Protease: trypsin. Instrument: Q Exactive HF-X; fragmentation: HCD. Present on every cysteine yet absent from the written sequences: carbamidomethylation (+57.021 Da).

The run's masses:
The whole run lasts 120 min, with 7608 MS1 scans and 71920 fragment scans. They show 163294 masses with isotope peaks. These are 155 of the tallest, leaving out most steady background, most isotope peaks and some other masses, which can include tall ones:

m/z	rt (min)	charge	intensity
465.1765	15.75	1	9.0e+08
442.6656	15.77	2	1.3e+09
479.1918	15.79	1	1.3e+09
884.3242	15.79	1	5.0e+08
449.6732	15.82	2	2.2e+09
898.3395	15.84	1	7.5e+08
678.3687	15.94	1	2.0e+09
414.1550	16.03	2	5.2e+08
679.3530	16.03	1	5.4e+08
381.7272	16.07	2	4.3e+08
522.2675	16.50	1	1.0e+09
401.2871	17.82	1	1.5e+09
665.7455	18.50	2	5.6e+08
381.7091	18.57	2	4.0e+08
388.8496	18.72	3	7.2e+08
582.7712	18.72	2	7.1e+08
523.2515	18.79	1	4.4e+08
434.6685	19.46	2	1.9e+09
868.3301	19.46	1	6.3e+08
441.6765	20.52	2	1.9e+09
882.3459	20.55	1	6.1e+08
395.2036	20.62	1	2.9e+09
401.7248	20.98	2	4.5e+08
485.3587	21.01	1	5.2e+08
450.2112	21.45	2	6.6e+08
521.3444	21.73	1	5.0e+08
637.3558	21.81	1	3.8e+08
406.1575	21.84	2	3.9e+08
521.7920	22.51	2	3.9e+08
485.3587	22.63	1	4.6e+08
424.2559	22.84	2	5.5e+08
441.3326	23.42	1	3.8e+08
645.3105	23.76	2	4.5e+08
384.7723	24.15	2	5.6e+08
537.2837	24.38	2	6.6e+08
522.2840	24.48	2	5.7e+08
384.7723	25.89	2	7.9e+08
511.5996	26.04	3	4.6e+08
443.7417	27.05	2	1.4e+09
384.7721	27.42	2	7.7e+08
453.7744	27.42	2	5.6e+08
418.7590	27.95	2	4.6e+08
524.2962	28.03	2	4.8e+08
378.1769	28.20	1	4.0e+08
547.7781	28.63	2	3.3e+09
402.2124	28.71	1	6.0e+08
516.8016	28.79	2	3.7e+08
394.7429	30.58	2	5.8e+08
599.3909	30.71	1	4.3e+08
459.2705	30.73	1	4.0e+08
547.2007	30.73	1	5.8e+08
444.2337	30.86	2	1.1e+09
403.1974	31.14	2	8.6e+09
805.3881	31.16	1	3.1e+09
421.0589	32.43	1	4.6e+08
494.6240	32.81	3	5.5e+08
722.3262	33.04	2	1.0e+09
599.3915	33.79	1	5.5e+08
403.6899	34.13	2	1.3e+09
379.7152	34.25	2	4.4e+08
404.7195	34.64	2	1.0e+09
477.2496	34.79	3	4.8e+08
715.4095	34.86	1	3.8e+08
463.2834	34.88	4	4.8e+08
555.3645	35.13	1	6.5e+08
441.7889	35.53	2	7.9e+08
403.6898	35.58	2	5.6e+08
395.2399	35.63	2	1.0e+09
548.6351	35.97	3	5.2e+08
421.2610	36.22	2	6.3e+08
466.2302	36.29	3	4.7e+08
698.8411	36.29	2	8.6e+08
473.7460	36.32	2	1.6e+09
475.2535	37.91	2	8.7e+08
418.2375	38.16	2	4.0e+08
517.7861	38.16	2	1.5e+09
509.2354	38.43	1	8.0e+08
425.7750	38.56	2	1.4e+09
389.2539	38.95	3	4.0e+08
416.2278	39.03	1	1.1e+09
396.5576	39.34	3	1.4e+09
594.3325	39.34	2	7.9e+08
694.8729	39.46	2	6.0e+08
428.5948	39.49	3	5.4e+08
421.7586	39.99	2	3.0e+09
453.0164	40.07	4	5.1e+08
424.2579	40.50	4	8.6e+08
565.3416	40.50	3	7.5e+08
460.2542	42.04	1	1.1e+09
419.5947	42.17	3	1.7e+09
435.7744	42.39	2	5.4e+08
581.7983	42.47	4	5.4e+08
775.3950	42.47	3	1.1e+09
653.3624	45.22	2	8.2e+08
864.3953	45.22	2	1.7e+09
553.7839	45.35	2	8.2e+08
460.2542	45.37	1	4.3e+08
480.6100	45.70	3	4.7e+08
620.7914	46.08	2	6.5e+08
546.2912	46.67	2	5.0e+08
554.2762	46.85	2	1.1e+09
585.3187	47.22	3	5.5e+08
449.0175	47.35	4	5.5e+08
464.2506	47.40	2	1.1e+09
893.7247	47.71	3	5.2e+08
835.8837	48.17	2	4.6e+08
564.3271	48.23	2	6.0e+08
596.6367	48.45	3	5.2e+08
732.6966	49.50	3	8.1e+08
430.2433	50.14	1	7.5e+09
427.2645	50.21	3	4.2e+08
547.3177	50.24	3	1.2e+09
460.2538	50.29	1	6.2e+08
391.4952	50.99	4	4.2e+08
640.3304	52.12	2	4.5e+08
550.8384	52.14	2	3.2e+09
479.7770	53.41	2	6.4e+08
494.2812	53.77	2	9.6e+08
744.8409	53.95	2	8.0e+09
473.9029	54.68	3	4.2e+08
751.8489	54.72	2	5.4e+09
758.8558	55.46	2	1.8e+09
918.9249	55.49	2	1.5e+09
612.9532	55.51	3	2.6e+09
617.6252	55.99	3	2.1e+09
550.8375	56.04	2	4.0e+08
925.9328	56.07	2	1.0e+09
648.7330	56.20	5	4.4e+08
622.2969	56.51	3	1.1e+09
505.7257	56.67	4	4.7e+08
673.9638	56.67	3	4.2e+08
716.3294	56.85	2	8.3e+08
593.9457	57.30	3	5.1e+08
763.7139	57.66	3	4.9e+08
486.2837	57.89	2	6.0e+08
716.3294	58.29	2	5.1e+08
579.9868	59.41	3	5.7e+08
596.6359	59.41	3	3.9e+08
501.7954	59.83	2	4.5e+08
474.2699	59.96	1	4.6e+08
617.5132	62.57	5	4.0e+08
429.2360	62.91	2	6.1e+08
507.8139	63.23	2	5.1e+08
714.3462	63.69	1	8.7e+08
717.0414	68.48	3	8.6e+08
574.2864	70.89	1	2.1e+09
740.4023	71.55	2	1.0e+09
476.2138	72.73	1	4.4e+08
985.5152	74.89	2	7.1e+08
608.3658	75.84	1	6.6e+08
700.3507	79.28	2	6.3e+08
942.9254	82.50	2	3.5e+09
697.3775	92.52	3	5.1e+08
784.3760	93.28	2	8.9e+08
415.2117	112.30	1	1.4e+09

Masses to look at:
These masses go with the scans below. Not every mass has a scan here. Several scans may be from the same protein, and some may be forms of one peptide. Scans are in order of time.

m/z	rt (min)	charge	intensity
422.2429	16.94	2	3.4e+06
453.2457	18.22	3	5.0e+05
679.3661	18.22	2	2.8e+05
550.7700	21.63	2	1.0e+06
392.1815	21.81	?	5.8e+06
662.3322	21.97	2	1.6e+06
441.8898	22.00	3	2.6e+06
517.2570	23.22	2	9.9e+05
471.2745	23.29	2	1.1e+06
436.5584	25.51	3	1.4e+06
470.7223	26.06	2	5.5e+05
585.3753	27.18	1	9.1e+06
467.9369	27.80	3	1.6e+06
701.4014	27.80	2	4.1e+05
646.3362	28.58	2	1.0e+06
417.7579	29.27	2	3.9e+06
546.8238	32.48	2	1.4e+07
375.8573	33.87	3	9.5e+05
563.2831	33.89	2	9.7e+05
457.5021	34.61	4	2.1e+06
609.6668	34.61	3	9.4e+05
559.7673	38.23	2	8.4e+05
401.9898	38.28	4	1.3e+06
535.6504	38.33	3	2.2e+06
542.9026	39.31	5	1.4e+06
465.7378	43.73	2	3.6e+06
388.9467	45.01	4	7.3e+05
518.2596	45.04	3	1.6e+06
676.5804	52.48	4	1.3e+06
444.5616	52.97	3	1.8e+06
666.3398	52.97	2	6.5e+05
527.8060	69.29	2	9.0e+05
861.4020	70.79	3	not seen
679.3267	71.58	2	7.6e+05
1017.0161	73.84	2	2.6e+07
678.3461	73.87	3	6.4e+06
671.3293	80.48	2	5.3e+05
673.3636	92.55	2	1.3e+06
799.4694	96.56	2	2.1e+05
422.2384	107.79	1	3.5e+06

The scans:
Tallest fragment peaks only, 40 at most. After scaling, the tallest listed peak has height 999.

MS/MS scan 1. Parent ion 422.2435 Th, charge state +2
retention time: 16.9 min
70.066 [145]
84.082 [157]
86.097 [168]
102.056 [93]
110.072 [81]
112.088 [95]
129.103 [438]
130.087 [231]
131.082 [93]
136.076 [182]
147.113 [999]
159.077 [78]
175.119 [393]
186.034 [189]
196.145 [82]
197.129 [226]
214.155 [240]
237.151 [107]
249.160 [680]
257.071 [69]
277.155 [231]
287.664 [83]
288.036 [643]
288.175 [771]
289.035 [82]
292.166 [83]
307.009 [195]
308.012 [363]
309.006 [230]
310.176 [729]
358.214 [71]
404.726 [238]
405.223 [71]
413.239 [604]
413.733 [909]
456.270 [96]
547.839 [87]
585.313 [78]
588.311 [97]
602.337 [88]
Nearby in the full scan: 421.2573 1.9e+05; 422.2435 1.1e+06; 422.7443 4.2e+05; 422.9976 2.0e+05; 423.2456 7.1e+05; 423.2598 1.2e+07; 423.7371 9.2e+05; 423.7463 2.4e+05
Fragment matches:
86.097,L/I immonium
102.056,E immonium
112.088,R-NH3 immonium
175.119,y1
214.155,a2
237.151,y4++
358.214,y6++
413.239,prec-H2O++
413.733,prec-NH3++
456.270,y4-NH3
585.313,y5-NH3
602.337,y5
Peptide call: QIEAARR (confidence 0.95)

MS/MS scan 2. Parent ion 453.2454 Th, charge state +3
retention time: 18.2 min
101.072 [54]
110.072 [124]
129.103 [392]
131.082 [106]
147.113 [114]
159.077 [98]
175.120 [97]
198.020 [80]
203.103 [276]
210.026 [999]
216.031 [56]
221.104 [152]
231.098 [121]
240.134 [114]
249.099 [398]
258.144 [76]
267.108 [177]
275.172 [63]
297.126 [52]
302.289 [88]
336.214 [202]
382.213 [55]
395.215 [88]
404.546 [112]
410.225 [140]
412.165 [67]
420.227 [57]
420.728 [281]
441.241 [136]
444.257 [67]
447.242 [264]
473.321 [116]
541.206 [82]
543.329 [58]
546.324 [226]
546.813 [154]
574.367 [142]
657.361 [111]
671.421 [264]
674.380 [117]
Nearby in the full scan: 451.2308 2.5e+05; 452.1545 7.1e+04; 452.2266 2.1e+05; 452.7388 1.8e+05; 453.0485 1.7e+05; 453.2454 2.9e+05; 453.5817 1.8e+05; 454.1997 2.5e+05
Fragment matches:
110.072,H immonium
129.103,y1-H2O
147.113,y1
249.099,b2-H2O
267.108,b2
336.214,y6++
412.165,b3-H2O
447.242,prec-H2O+++
473.321,y4
541.206,b4-H2O
574.367,y5
671.421,y6
Peptide call: EHYEKPTAVRK (confidence 0.99)

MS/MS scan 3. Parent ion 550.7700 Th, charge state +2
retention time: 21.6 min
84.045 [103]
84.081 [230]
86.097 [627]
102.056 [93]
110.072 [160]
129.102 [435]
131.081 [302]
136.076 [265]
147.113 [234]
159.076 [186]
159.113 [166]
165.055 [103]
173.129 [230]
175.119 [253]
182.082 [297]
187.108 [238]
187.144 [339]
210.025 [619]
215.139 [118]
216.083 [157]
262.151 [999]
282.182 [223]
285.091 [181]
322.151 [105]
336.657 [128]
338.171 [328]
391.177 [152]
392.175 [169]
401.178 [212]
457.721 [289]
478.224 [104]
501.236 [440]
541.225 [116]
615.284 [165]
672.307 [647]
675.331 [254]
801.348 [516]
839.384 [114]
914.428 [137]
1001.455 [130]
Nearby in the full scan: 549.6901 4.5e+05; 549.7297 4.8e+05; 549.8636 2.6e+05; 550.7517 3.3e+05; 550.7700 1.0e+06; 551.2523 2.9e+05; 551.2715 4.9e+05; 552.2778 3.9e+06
Fragment matches:
84.045,E-H2O immonium
86.097,L/I immonium
102.056,E immonium
110.072,H immonium
159.113,a2
175.119,y1
187.108,b2
262.151,y2
282.182,b3-H2O
336.657,y6++
392.175,y7-H2O++
401.178,y7++
457.721,y8++
478.224,y4
501.236,y9++
615.284,y5
672.307,y6
801.348,y7
839.384,b8
914.428,y8
Peptide call: VSIEGHTDSR (confidence 0.99)

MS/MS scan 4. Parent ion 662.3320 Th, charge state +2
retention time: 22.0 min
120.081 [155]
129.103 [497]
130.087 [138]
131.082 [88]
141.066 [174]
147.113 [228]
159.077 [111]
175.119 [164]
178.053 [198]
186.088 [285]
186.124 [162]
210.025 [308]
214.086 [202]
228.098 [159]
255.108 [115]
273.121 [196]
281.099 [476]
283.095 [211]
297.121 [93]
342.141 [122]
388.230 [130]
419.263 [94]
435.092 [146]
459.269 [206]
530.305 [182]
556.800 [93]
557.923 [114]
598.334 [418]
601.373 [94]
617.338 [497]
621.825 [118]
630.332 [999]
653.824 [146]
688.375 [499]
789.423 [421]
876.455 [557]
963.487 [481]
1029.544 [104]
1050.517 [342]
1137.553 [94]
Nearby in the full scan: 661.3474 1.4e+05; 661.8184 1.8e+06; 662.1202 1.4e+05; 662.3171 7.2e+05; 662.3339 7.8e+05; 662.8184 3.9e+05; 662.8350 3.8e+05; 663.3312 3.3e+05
Fragment matches:
120.081,F immonium
129.103,y1-H2O
130.087,y1-NH3
147.113,y1
419.263,y4
630.332,prec-CH4SO++
653.824,prec-NH3++
1029.544,y9
Peptide call: FM(ox)NHLM(ox)VSGKK (confidence 0.90)
Looks chimeric with: GGASSSSTASAAAAAR/2 at m/z 661.82, with y1 175.119, b3 186.088, b4 273.121, y4 388.230, y5 459.269, y6 530.305, y7 617.338, y8 688.375, y9 789.423, y10 876.455, y11 963.487, y12 1050.517, y13 1137.553

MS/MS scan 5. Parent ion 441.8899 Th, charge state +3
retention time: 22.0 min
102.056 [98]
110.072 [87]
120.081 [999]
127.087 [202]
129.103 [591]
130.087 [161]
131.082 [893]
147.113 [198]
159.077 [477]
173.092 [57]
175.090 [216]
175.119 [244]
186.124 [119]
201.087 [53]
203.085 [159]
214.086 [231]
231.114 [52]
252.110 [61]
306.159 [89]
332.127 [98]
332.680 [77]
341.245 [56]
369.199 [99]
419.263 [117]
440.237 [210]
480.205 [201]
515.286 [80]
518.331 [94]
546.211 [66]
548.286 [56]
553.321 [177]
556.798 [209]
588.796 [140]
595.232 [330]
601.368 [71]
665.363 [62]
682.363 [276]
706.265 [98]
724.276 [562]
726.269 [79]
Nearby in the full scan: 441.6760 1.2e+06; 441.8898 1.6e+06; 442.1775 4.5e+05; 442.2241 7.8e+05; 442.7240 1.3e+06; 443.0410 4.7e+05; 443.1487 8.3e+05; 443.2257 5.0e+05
Fragment matches:
110.072,H immonium
120.081,F immonium
129.103,y1-H2O
130.087,y1-NH3
147.113,y1
231.114,b2-CH4SO
419.263,y4
515.286,y9++
518.331,y5
546.211,b4
556.798,y10-CH4SO++
588.796,y10++
601.368,y6-CH4SO
665.363,y6
Peptide call: FM(ox)NHLM(ox)VSGKK (confidence 0.99)
Looks chimeric with: AMEIAGHR/2 at m/z 442.72, with y1 175.119, b2 203.085, b3 332.127, y3 369.199, y4 440.237, y5 553.321, y6 682.363

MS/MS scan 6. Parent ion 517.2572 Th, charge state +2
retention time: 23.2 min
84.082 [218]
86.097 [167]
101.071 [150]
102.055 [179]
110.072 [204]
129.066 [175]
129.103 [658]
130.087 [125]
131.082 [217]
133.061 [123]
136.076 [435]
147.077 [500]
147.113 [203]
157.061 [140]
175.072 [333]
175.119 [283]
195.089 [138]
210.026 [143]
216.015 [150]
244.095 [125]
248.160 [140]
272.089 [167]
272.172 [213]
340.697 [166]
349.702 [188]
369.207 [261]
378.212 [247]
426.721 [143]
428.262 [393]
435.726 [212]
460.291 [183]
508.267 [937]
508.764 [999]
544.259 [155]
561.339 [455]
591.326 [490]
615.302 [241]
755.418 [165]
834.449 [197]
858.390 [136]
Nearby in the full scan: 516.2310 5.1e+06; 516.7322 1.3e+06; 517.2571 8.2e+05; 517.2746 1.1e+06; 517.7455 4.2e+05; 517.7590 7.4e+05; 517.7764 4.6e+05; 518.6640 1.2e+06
Fragment matches:
86.097,L/I immonium
110.072,H immonium
136.076,Y immonium
175.119,y1
340.697,y6-H2O++
349.702,y6++
369.207,y7-H2O++
378.212,y7++
426.721,y8-H2O++
435.726,y8++
460.291,y4
561.339,y5
755.418,y7
Peptide call: YDGHTALTR (confidence 0.99)

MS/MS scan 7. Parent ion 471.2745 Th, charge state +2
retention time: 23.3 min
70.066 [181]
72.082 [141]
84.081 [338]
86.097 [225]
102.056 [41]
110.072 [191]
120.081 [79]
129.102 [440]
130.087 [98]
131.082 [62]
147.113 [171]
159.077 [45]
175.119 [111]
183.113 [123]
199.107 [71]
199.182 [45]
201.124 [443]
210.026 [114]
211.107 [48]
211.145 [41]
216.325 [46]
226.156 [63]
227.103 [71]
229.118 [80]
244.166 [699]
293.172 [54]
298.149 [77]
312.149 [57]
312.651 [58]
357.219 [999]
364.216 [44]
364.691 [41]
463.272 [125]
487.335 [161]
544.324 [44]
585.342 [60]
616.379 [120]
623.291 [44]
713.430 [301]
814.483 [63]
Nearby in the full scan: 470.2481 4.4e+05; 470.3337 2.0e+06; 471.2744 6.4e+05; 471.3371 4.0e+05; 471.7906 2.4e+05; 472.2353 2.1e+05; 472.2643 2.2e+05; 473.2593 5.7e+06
Fragment matches:
70.066,P immonium
72.082,V immonium
84.081,K-NH3 immonium
86.097,L/I immonium
102.056,a1
129.102,y1-H2O
130.087,y1-NH3
147.113,y1
199.107,PE-CO internal
201.124,a2
211.107,b2-H2O
227.103,PE internal
229.118,b2
357.219,y6++
487.335,y4
616.379,y5
713.430,y6
Peptide call: EVPEAIRK (confidence 0.75); or other (confidence 0.25)

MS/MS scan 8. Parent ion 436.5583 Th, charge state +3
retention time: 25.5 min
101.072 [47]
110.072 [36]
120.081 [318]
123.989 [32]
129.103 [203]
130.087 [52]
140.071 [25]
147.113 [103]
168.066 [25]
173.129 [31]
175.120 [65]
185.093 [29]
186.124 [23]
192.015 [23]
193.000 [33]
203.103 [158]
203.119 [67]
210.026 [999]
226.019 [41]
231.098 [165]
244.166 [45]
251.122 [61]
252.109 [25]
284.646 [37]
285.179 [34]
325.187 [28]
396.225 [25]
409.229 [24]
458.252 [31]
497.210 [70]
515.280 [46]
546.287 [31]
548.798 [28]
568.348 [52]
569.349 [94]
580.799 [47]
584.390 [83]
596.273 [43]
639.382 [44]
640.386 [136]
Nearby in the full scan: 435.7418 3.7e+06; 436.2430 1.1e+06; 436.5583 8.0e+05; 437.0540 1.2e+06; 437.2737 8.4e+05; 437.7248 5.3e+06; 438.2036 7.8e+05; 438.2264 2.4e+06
Relative to scan 5, the neutral mass is about 15.99 Da lighter. Shared peaks include scan 5's y1 and y9++. Moved by the same mass, divided by the ion's charge: that scan's y10++ to 580.799.
Fragment matches:
110.072,H immonium
120.081,F immonium
129.103,y1-H2O
130.087,y1-NH3
147.113,y1
251.122,a2
458.252,y8++
515.280,y9++
548.798,y10-CH4SO++
580.799,y10++
Peptide call: FMNHLM(ox)VSGKK (confidence 0.90)

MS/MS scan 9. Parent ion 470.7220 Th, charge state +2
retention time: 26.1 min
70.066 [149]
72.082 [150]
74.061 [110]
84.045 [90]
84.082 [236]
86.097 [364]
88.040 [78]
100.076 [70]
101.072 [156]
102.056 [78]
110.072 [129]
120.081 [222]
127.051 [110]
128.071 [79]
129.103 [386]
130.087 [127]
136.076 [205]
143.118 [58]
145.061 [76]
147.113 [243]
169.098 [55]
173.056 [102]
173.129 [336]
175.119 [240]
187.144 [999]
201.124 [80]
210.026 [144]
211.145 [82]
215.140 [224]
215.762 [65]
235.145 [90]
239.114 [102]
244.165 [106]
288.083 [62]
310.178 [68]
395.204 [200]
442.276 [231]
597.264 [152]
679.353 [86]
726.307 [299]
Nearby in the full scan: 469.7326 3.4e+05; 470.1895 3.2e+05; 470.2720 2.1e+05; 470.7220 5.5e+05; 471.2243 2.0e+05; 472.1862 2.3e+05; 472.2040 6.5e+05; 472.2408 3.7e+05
Fragment matches:
74.061,a1
84.045,E-H2O immonium
86.097,L/I immonium
88.040,D immonium
102.056,E immonium
136.076,Y immonium
145.061,DG-CO internal
173.056,DG internal
175.119,y1
187.144,a2
215.140,b2
395.204,y3
597.264,y5
726.307,y6
Peptide call: TLESDGYR (confidence 0.99)

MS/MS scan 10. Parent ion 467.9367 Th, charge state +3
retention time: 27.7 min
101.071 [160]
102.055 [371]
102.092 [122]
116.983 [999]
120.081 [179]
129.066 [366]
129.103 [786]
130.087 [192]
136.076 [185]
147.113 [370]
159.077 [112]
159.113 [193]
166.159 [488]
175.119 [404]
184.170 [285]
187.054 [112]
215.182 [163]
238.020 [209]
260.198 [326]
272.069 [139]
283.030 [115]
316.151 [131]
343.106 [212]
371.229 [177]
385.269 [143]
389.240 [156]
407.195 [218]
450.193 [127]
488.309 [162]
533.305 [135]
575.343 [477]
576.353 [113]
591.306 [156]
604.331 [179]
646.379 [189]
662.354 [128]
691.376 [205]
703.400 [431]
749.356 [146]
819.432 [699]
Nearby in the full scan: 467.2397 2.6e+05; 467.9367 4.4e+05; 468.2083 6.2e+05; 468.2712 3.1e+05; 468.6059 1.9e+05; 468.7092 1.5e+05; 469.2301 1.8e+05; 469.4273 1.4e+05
Fragment matches:
102.055,E immonium
129.103,b2++
130.087,y1-NH3
147.113,y1
260.198,y2
316.151,SVE internal
371.229,y3-H2O
389.240,y3
488.309,y4
575.343,y5
646.379,y6
703.400,y7
Peptide call: KKLEEAGASVELK (confidence 0.99)

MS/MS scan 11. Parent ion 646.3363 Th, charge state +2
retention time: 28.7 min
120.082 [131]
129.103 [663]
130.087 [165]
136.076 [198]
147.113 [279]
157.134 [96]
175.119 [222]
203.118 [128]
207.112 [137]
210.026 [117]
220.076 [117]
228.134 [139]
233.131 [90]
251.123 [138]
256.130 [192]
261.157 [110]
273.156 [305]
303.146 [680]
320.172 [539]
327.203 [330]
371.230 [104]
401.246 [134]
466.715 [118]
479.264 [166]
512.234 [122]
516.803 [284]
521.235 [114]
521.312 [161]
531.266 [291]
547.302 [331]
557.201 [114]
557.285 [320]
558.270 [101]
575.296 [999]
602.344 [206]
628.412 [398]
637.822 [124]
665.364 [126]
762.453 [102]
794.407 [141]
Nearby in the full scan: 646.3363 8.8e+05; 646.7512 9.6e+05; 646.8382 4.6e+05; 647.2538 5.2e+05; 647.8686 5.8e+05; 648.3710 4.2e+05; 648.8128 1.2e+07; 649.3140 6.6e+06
Fragment matches:
120.082,F immonium
129.103,y1-H2O
130.087,y1-NH3
147.113,y1
251.123,a2
401.246,y4-H2O
637.822,prec-NH3++
762.453,y7
Peptide call: FMNHLMVSGKK (confidence 0.60); or other (confidence 0.40)

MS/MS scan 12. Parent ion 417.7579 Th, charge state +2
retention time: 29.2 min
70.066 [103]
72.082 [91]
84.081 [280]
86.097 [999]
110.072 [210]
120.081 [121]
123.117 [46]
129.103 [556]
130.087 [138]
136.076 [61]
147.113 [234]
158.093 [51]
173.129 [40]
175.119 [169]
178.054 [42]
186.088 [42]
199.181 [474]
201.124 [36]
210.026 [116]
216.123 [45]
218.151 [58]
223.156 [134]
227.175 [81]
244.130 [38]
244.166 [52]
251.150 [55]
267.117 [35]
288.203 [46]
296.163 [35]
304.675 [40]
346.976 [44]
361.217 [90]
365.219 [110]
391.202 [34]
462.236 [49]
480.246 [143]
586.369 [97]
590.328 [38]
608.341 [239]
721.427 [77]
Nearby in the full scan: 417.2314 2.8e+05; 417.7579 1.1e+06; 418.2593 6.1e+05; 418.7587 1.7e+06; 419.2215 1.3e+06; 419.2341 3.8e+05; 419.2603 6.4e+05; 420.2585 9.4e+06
Fragment matches:
84.081,K-NH3 immonium
86.097,L/I immonium
120.081,F immonium
129.103,y1-H2O
130.087,y1-NH3
147.113,y1
199.181,a2
201.124,y2-NH3
218.151,y2
227.175,b2
244.130,KD internal
296.163,y5-NH3++
304.675,y5++
361.217,y6++
365.219,y3
462.236,y4-H2O
480.246,y4
590.328,y5-H2O
608.341,y5
721.427,y6
Peptide call: LLKDFAK (confidence 0.98)

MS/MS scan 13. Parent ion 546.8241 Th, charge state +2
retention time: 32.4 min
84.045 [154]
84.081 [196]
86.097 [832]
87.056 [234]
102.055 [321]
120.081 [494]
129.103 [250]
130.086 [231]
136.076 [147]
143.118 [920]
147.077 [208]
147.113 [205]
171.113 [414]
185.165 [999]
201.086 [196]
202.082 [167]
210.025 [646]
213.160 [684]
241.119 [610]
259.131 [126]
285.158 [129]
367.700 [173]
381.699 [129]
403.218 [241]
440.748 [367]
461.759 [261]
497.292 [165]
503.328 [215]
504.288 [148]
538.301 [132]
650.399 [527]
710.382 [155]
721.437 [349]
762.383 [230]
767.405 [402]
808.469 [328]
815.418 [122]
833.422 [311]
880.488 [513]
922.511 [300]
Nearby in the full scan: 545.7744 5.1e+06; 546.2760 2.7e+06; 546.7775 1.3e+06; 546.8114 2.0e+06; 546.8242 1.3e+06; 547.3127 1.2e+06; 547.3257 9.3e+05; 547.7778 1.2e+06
Fragment matches:
84.045,E-H2O immonium
84.081,K-NH3 immonium
86.097,L/I immonium
102.055,E immonium
129.103,y1-H2O
130.086,y1-NH3
147.113,y1
185.165,a2
213.160,b2
259.131,y2-NH3
440.748,y8++
497.292,y9++
710.382,y6
767.405,y7
880.488,y8
Peptide call: VLLGPHISEK (confidence 0.85); or other (confidence 0.15)

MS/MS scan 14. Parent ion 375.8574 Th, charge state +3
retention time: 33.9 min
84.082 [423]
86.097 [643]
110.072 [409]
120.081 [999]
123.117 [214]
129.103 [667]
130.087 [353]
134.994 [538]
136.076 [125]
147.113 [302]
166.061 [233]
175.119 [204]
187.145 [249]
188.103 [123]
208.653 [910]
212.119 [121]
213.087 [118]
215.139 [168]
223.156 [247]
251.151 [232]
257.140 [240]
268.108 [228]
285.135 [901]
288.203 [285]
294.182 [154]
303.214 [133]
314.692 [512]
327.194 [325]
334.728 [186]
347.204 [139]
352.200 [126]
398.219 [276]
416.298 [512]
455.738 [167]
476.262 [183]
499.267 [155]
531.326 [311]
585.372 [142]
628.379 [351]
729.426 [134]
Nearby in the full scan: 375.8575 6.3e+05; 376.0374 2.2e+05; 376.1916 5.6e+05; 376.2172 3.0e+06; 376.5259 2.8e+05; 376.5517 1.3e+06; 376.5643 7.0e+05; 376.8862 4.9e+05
Fragment matches:
84.082,K-NH3 immonium
120.081,F immonium
129.103,y1-H2O
130.087,y1-NH3
147.113,y1
188.103,a2
212.119,y3++
294.182,y2
455.738,y7++
Peptide call: NTPDKFEFK (confidence 0.99)

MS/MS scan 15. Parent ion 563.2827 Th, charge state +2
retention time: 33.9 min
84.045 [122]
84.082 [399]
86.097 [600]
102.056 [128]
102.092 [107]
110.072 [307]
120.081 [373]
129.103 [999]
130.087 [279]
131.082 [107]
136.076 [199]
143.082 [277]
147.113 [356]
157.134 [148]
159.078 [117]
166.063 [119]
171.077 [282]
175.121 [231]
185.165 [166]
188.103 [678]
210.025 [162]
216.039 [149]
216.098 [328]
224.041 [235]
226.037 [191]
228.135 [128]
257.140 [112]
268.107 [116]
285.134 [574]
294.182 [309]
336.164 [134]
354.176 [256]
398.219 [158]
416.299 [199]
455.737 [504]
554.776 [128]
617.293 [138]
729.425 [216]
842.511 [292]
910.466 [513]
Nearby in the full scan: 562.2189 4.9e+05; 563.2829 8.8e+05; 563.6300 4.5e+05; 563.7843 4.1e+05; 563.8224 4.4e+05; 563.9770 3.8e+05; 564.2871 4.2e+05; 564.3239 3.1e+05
Same neutral mass as scan 14, in a different charge state and at about the same time. Shared peaks include that scan's y1, y2 and y7++.
Fragment matches:
84.045,E-H2O immonium
84.082,K-NH3 immonium
102.056,E immonium
120.081,F immonium
129.103,y1-H2O
130.087,y1-NH3
147.113,y1
188.103,a2
216.098,b2
294.182,y2
455.737,y7++
617.293,PDKFE internal
910.466,y7
Peptide call: NTPDKFEFK (confidence 0.90)
Looks chimeric with: FHITPDLRK/2 at m/z 563.82, with b2 285.134, b3 398.219, y3 416.299, y6 729.425, y7 842.511

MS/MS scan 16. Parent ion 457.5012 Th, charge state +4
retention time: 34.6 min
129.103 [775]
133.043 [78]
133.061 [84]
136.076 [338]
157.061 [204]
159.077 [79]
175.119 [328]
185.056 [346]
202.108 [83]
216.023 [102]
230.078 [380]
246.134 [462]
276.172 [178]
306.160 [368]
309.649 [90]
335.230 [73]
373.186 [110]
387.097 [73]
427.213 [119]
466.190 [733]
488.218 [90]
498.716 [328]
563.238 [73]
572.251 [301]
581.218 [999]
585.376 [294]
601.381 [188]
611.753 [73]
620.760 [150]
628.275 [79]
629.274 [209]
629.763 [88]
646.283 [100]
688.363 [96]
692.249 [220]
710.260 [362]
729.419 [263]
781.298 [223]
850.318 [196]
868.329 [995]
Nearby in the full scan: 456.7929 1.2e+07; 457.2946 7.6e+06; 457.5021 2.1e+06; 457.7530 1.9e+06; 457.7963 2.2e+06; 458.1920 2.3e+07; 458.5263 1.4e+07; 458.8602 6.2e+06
Fragment matches:
129.103,y1-H2O
136.076,Y immonium
427.213,b8++
601.381,y5
Peptide call: SKGHSLQDPYLNALRK (confidence 0.60); or other (confidence 0.40)

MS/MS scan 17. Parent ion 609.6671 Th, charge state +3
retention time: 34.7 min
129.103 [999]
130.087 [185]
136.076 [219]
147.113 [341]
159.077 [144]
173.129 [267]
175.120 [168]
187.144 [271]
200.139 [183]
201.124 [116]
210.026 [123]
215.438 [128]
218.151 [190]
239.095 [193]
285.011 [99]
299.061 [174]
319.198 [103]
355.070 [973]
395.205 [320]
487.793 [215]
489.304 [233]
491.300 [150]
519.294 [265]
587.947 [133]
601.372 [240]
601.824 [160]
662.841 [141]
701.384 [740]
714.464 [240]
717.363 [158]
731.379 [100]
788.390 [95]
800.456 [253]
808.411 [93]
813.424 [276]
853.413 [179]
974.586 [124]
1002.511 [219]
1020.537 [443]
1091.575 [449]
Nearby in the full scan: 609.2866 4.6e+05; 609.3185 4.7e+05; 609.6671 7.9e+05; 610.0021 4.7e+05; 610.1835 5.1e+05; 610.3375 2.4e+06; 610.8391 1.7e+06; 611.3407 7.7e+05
Fragment matches:
129.103,y1-H2O
130.087,y1-NH3
136.076,Y immonium
147.113,y1
200.139,y3-NH3++
487.793,y8++
601.372,y5
714.464,y6
853.413,b8
974.586,y8
Peptide call: SKGHSLQDPYLNALRK (confidence 0.90)

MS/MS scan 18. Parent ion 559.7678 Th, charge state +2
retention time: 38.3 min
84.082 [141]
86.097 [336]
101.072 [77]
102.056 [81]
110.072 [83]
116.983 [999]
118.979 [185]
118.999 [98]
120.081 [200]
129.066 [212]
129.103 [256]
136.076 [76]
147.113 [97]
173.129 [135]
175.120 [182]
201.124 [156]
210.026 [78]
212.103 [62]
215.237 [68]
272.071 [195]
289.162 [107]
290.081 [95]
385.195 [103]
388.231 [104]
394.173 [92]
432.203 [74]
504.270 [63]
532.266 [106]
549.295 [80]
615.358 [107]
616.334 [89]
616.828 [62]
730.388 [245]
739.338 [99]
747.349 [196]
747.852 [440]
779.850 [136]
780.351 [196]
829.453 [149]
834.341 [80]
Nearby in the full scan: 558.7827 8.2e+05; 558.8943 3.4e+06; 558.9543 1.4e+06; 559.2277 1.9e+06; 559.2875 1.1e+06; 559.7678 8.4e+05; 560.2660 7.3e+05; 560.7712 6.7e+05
Fragment matches:
86.097,L/I immonium
102.056,a1
175.120,y1
272.071,b2-H2O
289.162,y2
290.081,b2
388.231,y3
615.358,y5
730.388,y6
829.453,y7
Peptide call: ECVDNLVNR (confidence 0.99)

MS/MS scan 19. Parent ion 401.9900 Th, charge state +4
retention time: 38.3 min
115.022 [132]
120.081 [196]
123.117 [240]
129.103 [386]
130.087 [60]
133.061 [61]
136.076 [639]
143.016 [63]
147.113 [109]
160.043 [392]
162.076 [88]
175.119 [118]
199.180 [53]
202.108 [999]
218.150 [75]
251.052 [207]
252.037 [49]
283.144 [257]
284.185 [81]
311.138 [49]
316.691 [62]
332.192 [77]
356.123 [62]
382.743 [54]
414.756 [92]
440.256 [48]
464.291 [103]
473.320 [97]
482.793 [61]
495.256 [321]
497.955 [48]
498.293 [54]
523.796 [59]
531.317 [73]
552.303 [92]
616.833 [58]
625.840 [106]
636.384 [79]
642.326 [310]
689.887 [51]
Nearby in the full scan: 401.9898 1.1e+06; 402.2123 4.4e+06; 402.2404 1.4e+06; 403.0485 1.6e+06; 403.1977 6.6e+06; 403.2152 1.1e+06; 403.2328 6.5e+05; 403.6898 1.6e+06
Fragment matches:
129.103,y1-H2O
130.087,y1-NH3
136.076,Y immonium
147.113,y1
199.180,a2
316.691,y11++++
473.320,y4
497.955,y13+++
498.293,y13+++ isotope
636.384,y5
689.887,y12++
Peptide call: LIDAISKDIYGLRK (confidence 0.90)

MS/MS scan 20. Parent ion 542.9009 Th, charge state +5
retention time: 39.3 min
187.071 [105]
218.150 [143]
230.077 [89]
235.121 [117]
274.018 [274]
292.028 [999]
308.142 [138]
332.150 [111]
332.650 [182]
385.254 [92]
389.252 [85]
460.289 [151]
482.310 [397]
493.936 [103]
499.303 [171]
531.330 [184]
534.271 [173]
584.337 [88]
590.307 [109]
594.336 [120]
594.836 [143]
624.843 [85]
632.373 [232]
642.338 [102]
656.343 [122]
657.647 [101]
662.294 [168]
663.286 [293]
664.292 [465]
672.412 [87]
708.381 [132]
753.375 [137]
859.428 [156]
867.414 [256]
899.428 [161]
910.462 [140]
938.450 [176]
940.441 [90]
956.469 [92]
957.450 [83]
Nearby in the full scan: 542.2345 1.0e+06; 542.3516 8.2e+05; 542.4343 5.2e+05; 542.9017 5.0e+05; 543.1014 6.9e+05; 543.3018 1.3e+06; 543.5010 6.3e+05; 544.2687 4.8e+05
Fragment matches:
389.252,y3
460.289,y4
531.330,y5
632.373,y6
Peptide call: SKPHVNVGTIGHVDHGKTTLTAALTR (confidence 0.60); or other (confidence 0.40)

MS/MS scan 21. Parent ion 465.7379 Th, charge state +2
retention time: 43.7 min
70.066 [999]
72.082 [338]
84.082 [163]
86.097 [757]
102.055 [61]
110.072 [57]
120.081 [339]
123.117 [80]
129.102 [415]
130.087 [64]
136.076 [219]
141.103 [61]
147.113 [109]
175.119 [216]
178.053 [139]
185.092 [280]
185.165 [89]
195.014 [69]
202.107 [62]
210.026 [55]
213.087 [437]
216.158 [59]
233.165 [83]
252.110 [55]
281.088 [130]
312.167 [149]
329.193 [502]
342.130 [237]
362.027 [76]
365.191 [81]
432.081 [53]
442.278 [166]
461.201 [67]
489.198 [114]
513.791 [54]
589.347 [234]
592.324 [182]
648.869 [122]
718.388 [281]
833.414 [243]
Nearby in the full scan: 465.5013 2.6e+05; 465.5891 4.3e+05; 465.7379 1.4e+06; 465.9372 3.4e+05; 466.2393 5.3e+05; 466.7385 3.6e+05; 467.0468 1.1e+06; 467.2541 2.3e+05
Fragment matches:
70.066,P immonium
72.082,V immonium
102.055,E immonium
120.081,F immonium
185.092,a2
213.087,b2
342.130,b3
442.278,y4
461.201,a4
489.198,b4
589.347,y5
718.388,y6
Peptide call: DPEFGPVR(me) (confidence 0.30); or other (confidence 0.70)

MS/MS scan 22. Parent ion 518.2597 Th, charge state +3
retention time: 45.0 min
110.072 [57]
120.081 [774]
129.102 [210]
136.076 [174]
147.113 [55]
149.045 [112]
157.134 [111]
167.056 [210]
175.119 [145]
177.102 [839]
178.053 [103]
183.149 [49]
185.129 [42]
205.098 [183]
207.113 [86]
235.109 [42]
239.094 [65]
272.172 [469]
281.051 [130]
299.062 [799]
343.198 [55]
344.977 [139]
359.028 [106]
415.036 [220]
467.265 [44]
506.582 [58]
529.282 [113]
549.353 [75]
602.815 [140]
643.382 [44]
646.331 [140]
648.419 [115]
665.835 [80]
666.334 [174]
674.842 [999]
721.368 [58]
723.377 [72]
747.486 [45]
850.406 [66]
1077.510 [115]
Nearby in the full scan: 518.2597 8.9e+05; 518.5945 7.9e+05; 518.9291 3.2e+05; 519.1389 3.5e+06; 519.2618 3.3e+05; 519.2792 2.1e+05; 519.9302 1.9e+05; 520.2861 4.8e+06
Fragment matches:
110.072,H immonium
120.081,F immonium
136.076,Y immonium
175.119,y1
177.102,a2
205.098,b2
207.113,SF-CO internal
235.109,SF internal
272.172,y2
529.282,y8++
602.815,y9++
646.331,y10++
665.835,y11-H2O++
666.334,y11-NH3++
674.842,y11++
Peptide call: GFGSFSLHYREPR (confidence 0.99)

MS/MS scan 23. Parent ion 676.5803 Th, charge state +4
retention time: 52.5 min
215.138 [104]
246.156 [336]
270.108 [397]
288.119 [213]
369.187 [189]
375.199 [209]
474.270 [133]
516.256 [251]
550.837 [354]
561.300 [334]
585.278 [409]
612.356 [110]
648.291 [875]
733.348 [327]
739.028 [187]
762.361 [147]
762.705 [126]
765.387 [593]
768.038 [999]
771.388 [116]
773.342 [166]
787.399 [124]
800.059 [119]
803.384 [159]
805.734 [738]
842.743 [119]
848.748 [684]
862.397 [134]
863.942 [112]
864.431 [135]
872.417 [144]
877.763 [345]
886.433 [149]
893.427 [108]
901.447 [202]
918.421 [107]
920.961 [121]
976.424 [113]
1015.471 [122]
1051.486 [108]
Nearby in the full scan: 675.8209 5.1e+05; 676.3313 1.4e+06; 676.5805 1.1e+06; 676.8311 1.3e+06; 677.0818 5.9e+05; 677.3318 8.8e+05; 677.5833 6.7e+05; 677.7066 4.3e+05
Fragment matches:
246.156,y2
270.108,b3-H2O
288.119,b3
375.199,y3
474.270,y4
561.300,y5
733.348,y7
739.028,y20+++
765.387,y14++
768.038,y21+++
805.734,y22+++
848.748,y23+++
862.397,y8
863.942,b16++
877.763,y24+++
920.961,b17++
976.424,y9
Peptide call: ASEISADRVEDARNVLNEGDSVEAR picked at isotope +1 (confidence 0.99)

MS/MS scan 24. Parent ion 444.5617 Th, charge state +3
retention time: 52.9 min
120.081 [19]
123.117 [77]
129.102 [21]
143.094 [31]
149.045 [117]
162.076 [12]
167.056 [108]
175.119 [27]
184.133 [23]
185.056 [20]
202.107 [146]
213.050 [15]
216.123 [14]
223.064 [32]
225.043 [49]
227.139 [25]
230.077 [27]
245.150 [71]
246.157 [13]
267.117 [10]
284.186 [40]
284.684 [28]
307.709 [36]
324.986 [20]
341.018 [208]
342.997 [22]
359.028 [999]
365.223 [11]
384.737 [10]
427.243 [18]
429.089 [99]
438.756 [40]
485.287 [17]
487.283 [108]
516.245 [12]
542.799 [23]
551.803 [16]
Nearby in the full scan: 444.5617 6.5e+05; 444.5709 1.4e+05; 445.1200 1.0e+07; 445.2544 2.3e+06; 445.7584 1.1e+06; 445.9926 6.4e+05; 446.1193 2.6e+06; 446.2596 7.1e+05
Fragment matches:
120.081,F immonium
175.119,y1
213.050,b2-NH3
230.077,b2
307.709,y5++
365.223,y6++
438.756,y7++
487.283,y8++
542.799,y9-H2O++
551.803,y9++
Peptide call: DNEPFDVALRR (confidence 0.90)

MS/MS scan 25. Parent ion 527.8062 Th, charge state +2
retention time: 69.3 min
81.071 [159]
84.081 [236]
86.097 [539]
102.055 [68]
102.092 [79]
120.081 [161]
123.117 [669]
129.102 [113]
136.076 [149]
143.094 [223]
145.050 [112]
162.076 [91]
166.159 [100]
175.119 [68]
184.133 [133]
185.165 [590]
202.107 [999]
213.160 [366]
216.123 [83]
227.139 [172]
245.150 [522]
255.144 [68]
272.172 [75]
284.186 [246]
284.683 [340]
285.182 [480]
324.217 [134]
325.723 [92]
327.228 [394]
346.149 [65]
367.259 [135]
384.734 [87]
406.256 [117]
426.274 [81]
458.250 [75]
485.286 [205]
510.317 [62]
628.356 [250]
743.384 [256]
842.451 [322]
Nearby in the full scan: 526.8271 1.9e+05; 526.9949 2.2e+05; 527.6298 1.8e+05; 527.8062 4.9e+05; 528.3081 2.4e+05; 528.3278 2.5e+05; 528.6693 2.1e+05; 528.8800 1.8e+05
Fragment matches:
86.097,L/I immonium
175.119,y1
185.165,a2
213.160,b2
255.144,y2-NH3
272.172,y2
458.250,y3
628.356,y5
743.384,y6
842.451,y7
Peptide call: VLVDGLWPR (confidence 0.99)

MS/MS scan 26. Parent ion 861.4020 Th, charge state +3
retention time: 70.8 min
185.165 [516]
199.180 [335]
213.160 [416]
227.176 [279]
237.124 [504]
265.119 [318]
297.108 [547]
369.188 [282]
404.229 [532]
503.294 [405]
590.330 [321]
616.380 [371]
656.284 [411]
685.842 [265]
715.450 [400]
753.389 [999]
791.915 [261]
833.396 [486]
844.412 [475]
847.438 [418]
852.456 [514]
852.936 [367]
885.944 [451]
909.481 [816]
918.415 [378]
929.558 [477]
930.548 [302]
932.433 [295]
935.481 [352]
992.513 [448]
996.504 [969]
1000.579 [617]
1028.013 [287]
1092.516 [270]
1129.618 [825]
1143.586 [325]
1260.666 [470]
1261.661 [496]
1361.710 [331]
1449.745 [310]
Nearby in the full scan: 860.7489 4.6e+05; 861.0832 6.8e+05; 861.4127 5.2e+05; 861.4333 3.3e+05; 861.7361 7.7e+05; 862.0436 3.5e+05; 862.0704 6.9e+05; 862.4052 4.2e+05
Fragment matches:
503.294,y4
590.330,y5
753.389,y6
852.456,y7
909.481,y8
996.504,y9
1143.586,y10
Peptide call: GAPTSQRNDYFSDFSGVYSQISR (confidence 0.90)

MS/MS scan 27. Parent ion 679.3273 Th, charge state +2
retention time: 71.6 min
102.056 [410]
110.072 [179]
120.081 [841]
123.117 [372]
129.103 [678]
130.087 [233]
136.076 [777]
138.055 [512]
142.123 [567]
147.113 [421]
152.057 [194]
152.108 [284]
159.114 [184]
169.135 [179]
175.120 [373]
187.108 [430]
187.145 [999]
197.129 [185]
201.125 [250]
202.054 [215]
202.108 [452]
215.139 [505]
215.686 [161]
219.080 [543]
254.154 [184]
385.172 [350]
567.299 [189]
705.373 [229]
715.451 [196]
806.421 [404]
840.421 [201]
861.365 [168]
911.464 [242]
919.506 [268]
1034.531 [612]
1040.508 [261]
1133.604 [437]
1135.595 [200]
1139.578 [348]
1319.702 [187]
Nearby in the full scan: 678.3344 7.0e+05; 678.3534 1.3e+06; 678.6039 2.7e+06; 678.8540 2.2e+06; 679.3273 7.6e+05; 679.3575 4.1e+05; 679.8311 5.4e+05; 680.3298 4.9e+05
Fragment matches:
102.056,E immonium
120.081,F immonium
175.120,y1
219.080,b2
840.421,y6
911.464,y7
1040.508,y8
1139.578,y9
Peptide call: SMVEAFFEEIR (confidence 0.70); or AM(ox)VEAFFEEIR (confidence 0.15)

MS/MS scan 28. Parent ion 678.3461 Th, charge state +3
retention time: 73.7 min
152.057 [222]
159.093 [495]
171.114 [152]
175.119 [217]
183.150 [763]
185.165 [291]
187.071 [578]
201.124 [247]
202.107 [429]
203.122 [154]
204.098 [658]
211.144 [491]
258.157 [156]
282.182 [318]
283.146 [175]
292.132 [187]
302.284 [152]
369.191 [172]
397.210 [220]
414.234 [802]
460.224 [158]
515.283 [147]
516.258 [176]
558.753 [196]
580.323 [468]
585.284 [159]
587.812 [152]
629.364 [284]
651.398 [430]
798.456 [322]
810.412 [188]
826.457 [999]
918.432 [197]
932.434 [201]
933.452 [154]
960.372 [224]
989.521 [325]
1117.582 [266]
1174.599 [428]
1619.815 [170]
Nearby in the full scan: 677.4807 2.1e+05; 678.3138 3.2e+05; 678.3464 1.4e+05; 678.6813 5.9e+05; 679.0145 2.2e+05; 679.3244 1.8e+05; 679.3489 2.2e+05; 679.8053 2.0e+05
Fragment matches:
159.093,W immonium
183.150,PI-CO internal
187.071,y2-NH3
204.098,y2
211.144,PI internal
258.157,b2
282.182,PIA internal
292.132,YQ internal
397.210,y4-NH3
414.234,y4
515.283,y5
580.323,b6
587.812,b11++
810.412,b15++
826.457,b8
989.521,b9
1117.582,b10
1174.599,b11
1619.815,b15
Peptide call: RTPPAGVFYQGWSATPIAN (confidence 0.99)

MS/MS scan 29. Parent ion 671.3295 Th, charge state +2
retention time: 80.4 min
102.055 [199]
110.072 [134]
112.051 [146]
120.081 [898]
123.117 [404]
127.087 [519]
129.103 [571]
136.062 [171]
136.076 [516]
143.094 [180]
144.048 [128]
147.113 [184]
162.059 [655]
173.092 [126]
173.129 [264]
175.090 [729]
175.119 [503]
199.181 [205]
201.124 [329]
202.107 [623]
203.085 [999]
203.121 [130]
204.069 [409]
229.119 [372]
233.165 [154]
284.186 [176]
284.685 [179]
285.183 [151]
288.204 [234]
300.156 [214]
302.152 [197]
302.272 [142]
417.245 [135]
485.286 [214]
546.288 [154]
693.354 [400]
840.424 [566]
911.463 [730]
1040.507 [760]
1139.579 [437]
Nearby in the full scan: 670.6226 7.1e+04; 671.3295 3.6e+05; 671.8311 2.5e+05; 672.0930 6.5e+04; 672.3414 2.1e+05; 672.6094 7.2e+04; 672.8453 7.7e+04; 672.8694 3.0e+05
Fragment matches:
102.055,E immonium
120.081,F immonium
175.090,a2
175.119,y1
201.124,VE-CO internal
203.085,b2
229.119,VE internal
288.204,y2
300.156,VEA internal
302.152,b3
417.245,y3
546.288,y4
693.354,y5
840.424,y6
911.463,y7
1040.507,y8
1139.579,y9
Peptide call: AMVEAFFEEIR (confidence 0.99)

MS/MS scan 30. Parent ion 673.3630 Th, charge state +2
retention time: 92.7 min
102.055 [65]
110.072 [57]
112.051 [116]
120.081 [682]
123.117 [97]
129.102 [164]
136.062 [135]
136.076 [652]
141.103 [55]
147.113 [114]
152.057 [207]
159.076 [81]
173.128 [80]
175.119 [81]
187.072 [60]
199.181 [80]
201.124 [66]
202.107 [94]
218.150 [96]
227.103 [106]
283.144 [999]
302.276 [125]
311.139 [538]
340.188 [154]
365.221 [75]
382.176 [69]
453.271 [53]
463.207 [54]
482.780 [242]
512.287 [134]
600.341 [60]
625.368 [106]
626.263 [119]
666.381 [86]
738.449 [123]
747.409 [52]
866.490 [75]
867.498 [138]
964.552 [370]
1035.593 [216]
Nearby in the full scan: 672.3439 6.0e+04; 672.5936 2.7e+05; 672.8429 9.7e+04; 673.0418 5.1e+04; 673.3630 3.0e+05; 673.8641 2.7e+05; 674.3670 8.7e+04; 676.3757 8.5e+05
Fragment matches:
110.072,H immonium
120.081,F immonium
129.102,y1-H2O
136.076,Y immonium
147.113,y1
283.144,a2
311.139,b2
382.176,b3
482.780,y7++
867.498,y6
964.552,y7
1035.593,y8
Peptide call: YFAPWHRQLK (confidence 0.60); or other (confidence 0.40)

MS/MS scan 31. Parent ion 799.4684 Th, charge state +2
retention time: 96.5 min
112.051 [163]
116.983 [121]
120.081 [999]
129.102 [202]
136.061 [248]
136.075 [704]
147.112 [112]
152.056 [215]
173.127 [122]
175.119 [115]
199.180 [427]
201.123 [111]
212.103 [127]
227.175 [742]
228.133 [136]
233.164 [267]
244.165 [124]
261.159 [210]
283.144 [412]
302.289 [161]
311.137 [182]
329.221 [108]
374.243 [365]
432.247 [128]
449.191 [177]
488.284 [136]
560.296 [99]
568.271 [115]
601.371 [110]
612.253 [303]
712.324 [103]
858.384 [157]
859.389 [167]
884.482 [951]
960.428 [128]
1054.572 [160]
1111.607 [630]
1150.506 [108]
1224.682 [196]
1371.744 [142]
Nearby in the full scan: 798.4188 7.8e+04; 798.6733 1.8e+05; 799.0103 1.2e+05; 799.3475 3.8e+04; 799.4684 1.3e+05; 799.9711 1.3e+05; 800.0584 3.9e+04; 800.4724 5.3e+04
Fragment matches:
120.081,F immonium
129.102,y1-H2O
147.112,y1
199.180,a2
212.103,PN internal
227.175,b2
228.133,NL internal
233.164,LF-CO internal
261.159,LF internal
374.243,b3
432.247,y4
560.296,y5
568.271,PNLQD internal
601.371,b6
884.482,y8
1054.572,y10
1111.607,y11
1224.682,y12
1371.744,y13
Peptide call: ILFLGGLPNLQDLGK (confidence 0.75); or other (confidence 0.25)

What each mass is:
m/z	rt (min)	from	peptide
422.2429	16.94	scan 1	QIEAARR
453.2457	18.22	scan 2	EHYEKPTAVRK
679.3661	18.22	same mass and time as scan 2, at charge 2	EHYEKPTAVRK
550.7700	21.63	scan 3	VSIEGHTDSR
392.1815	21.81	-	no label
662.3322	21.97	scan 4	FM(ox)NHLM(ox)VSGKK
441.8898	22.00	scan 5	FM(ox)NHLM(ox)VSGKK
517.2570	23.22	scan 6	YDGHTALTR
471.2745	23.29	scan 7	EVPEAIRK (uncertain)
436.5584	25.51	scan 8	FMNHLM(ox)VSGKK
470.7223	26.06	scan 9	TLESDGYR
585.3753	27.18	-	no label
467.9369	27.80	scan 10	KKLEEAGASVELK
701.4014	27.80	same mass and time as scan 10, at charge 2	KKLEEAGASVELK
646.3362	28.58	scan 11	FMNHLMVSGKK (uncertain)
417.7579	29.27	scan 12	LLKDFAK
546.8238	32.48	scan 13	VLLGPHISEK
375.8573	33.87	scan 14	NTPDKFEFK
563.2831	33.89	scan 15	NTPDKFEFK
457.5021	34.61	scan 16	SKGHSLQDPYLNALRK (uncertain)
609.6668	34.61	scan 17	SKGHSLQDPYLNALRK
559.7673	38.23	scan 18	ECVDNLVNR
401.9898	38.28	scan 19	LIDAISKDIYGLRK
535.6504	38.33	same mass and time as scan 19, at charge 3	LIDAISKDIYGLRK
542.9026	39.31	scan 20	SKPHVNVGTIGHVDHGKTTLTAALTR (uncertain)
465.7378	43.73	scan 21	DPEFGPVR(me) (only a guess)
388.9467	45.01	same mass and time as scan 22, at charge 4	GFGSFSLHYREPR
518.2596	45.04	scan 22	GFGSFSLHYREPR
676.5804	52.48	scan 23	ASEISADRVEDARNVLNEGDSVEAR picked at isotope +1
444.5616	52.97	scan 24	DNEPFDVALRR
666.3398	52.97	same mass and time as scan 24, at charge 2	DNEPFDVALRR
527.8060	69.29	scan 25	VLVDGLWPR
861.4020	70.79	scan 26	GAPTSQRNDYFSDFSGVYSQISR
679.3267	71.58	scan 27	SMVEAFFEEIR (uncertain)
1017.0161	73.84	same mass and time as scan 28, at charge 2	RTPPAGVFYQGWSATPIAN
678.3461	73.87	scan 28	RTPPAGVFYQGWSATPIAN
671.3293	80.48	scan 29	AMVEAFFEEIR
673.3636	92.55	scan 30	YFAPWHRQLK (uncertain)
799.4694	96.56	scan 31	ILFLGGLPNLQDLGK (uncertain)
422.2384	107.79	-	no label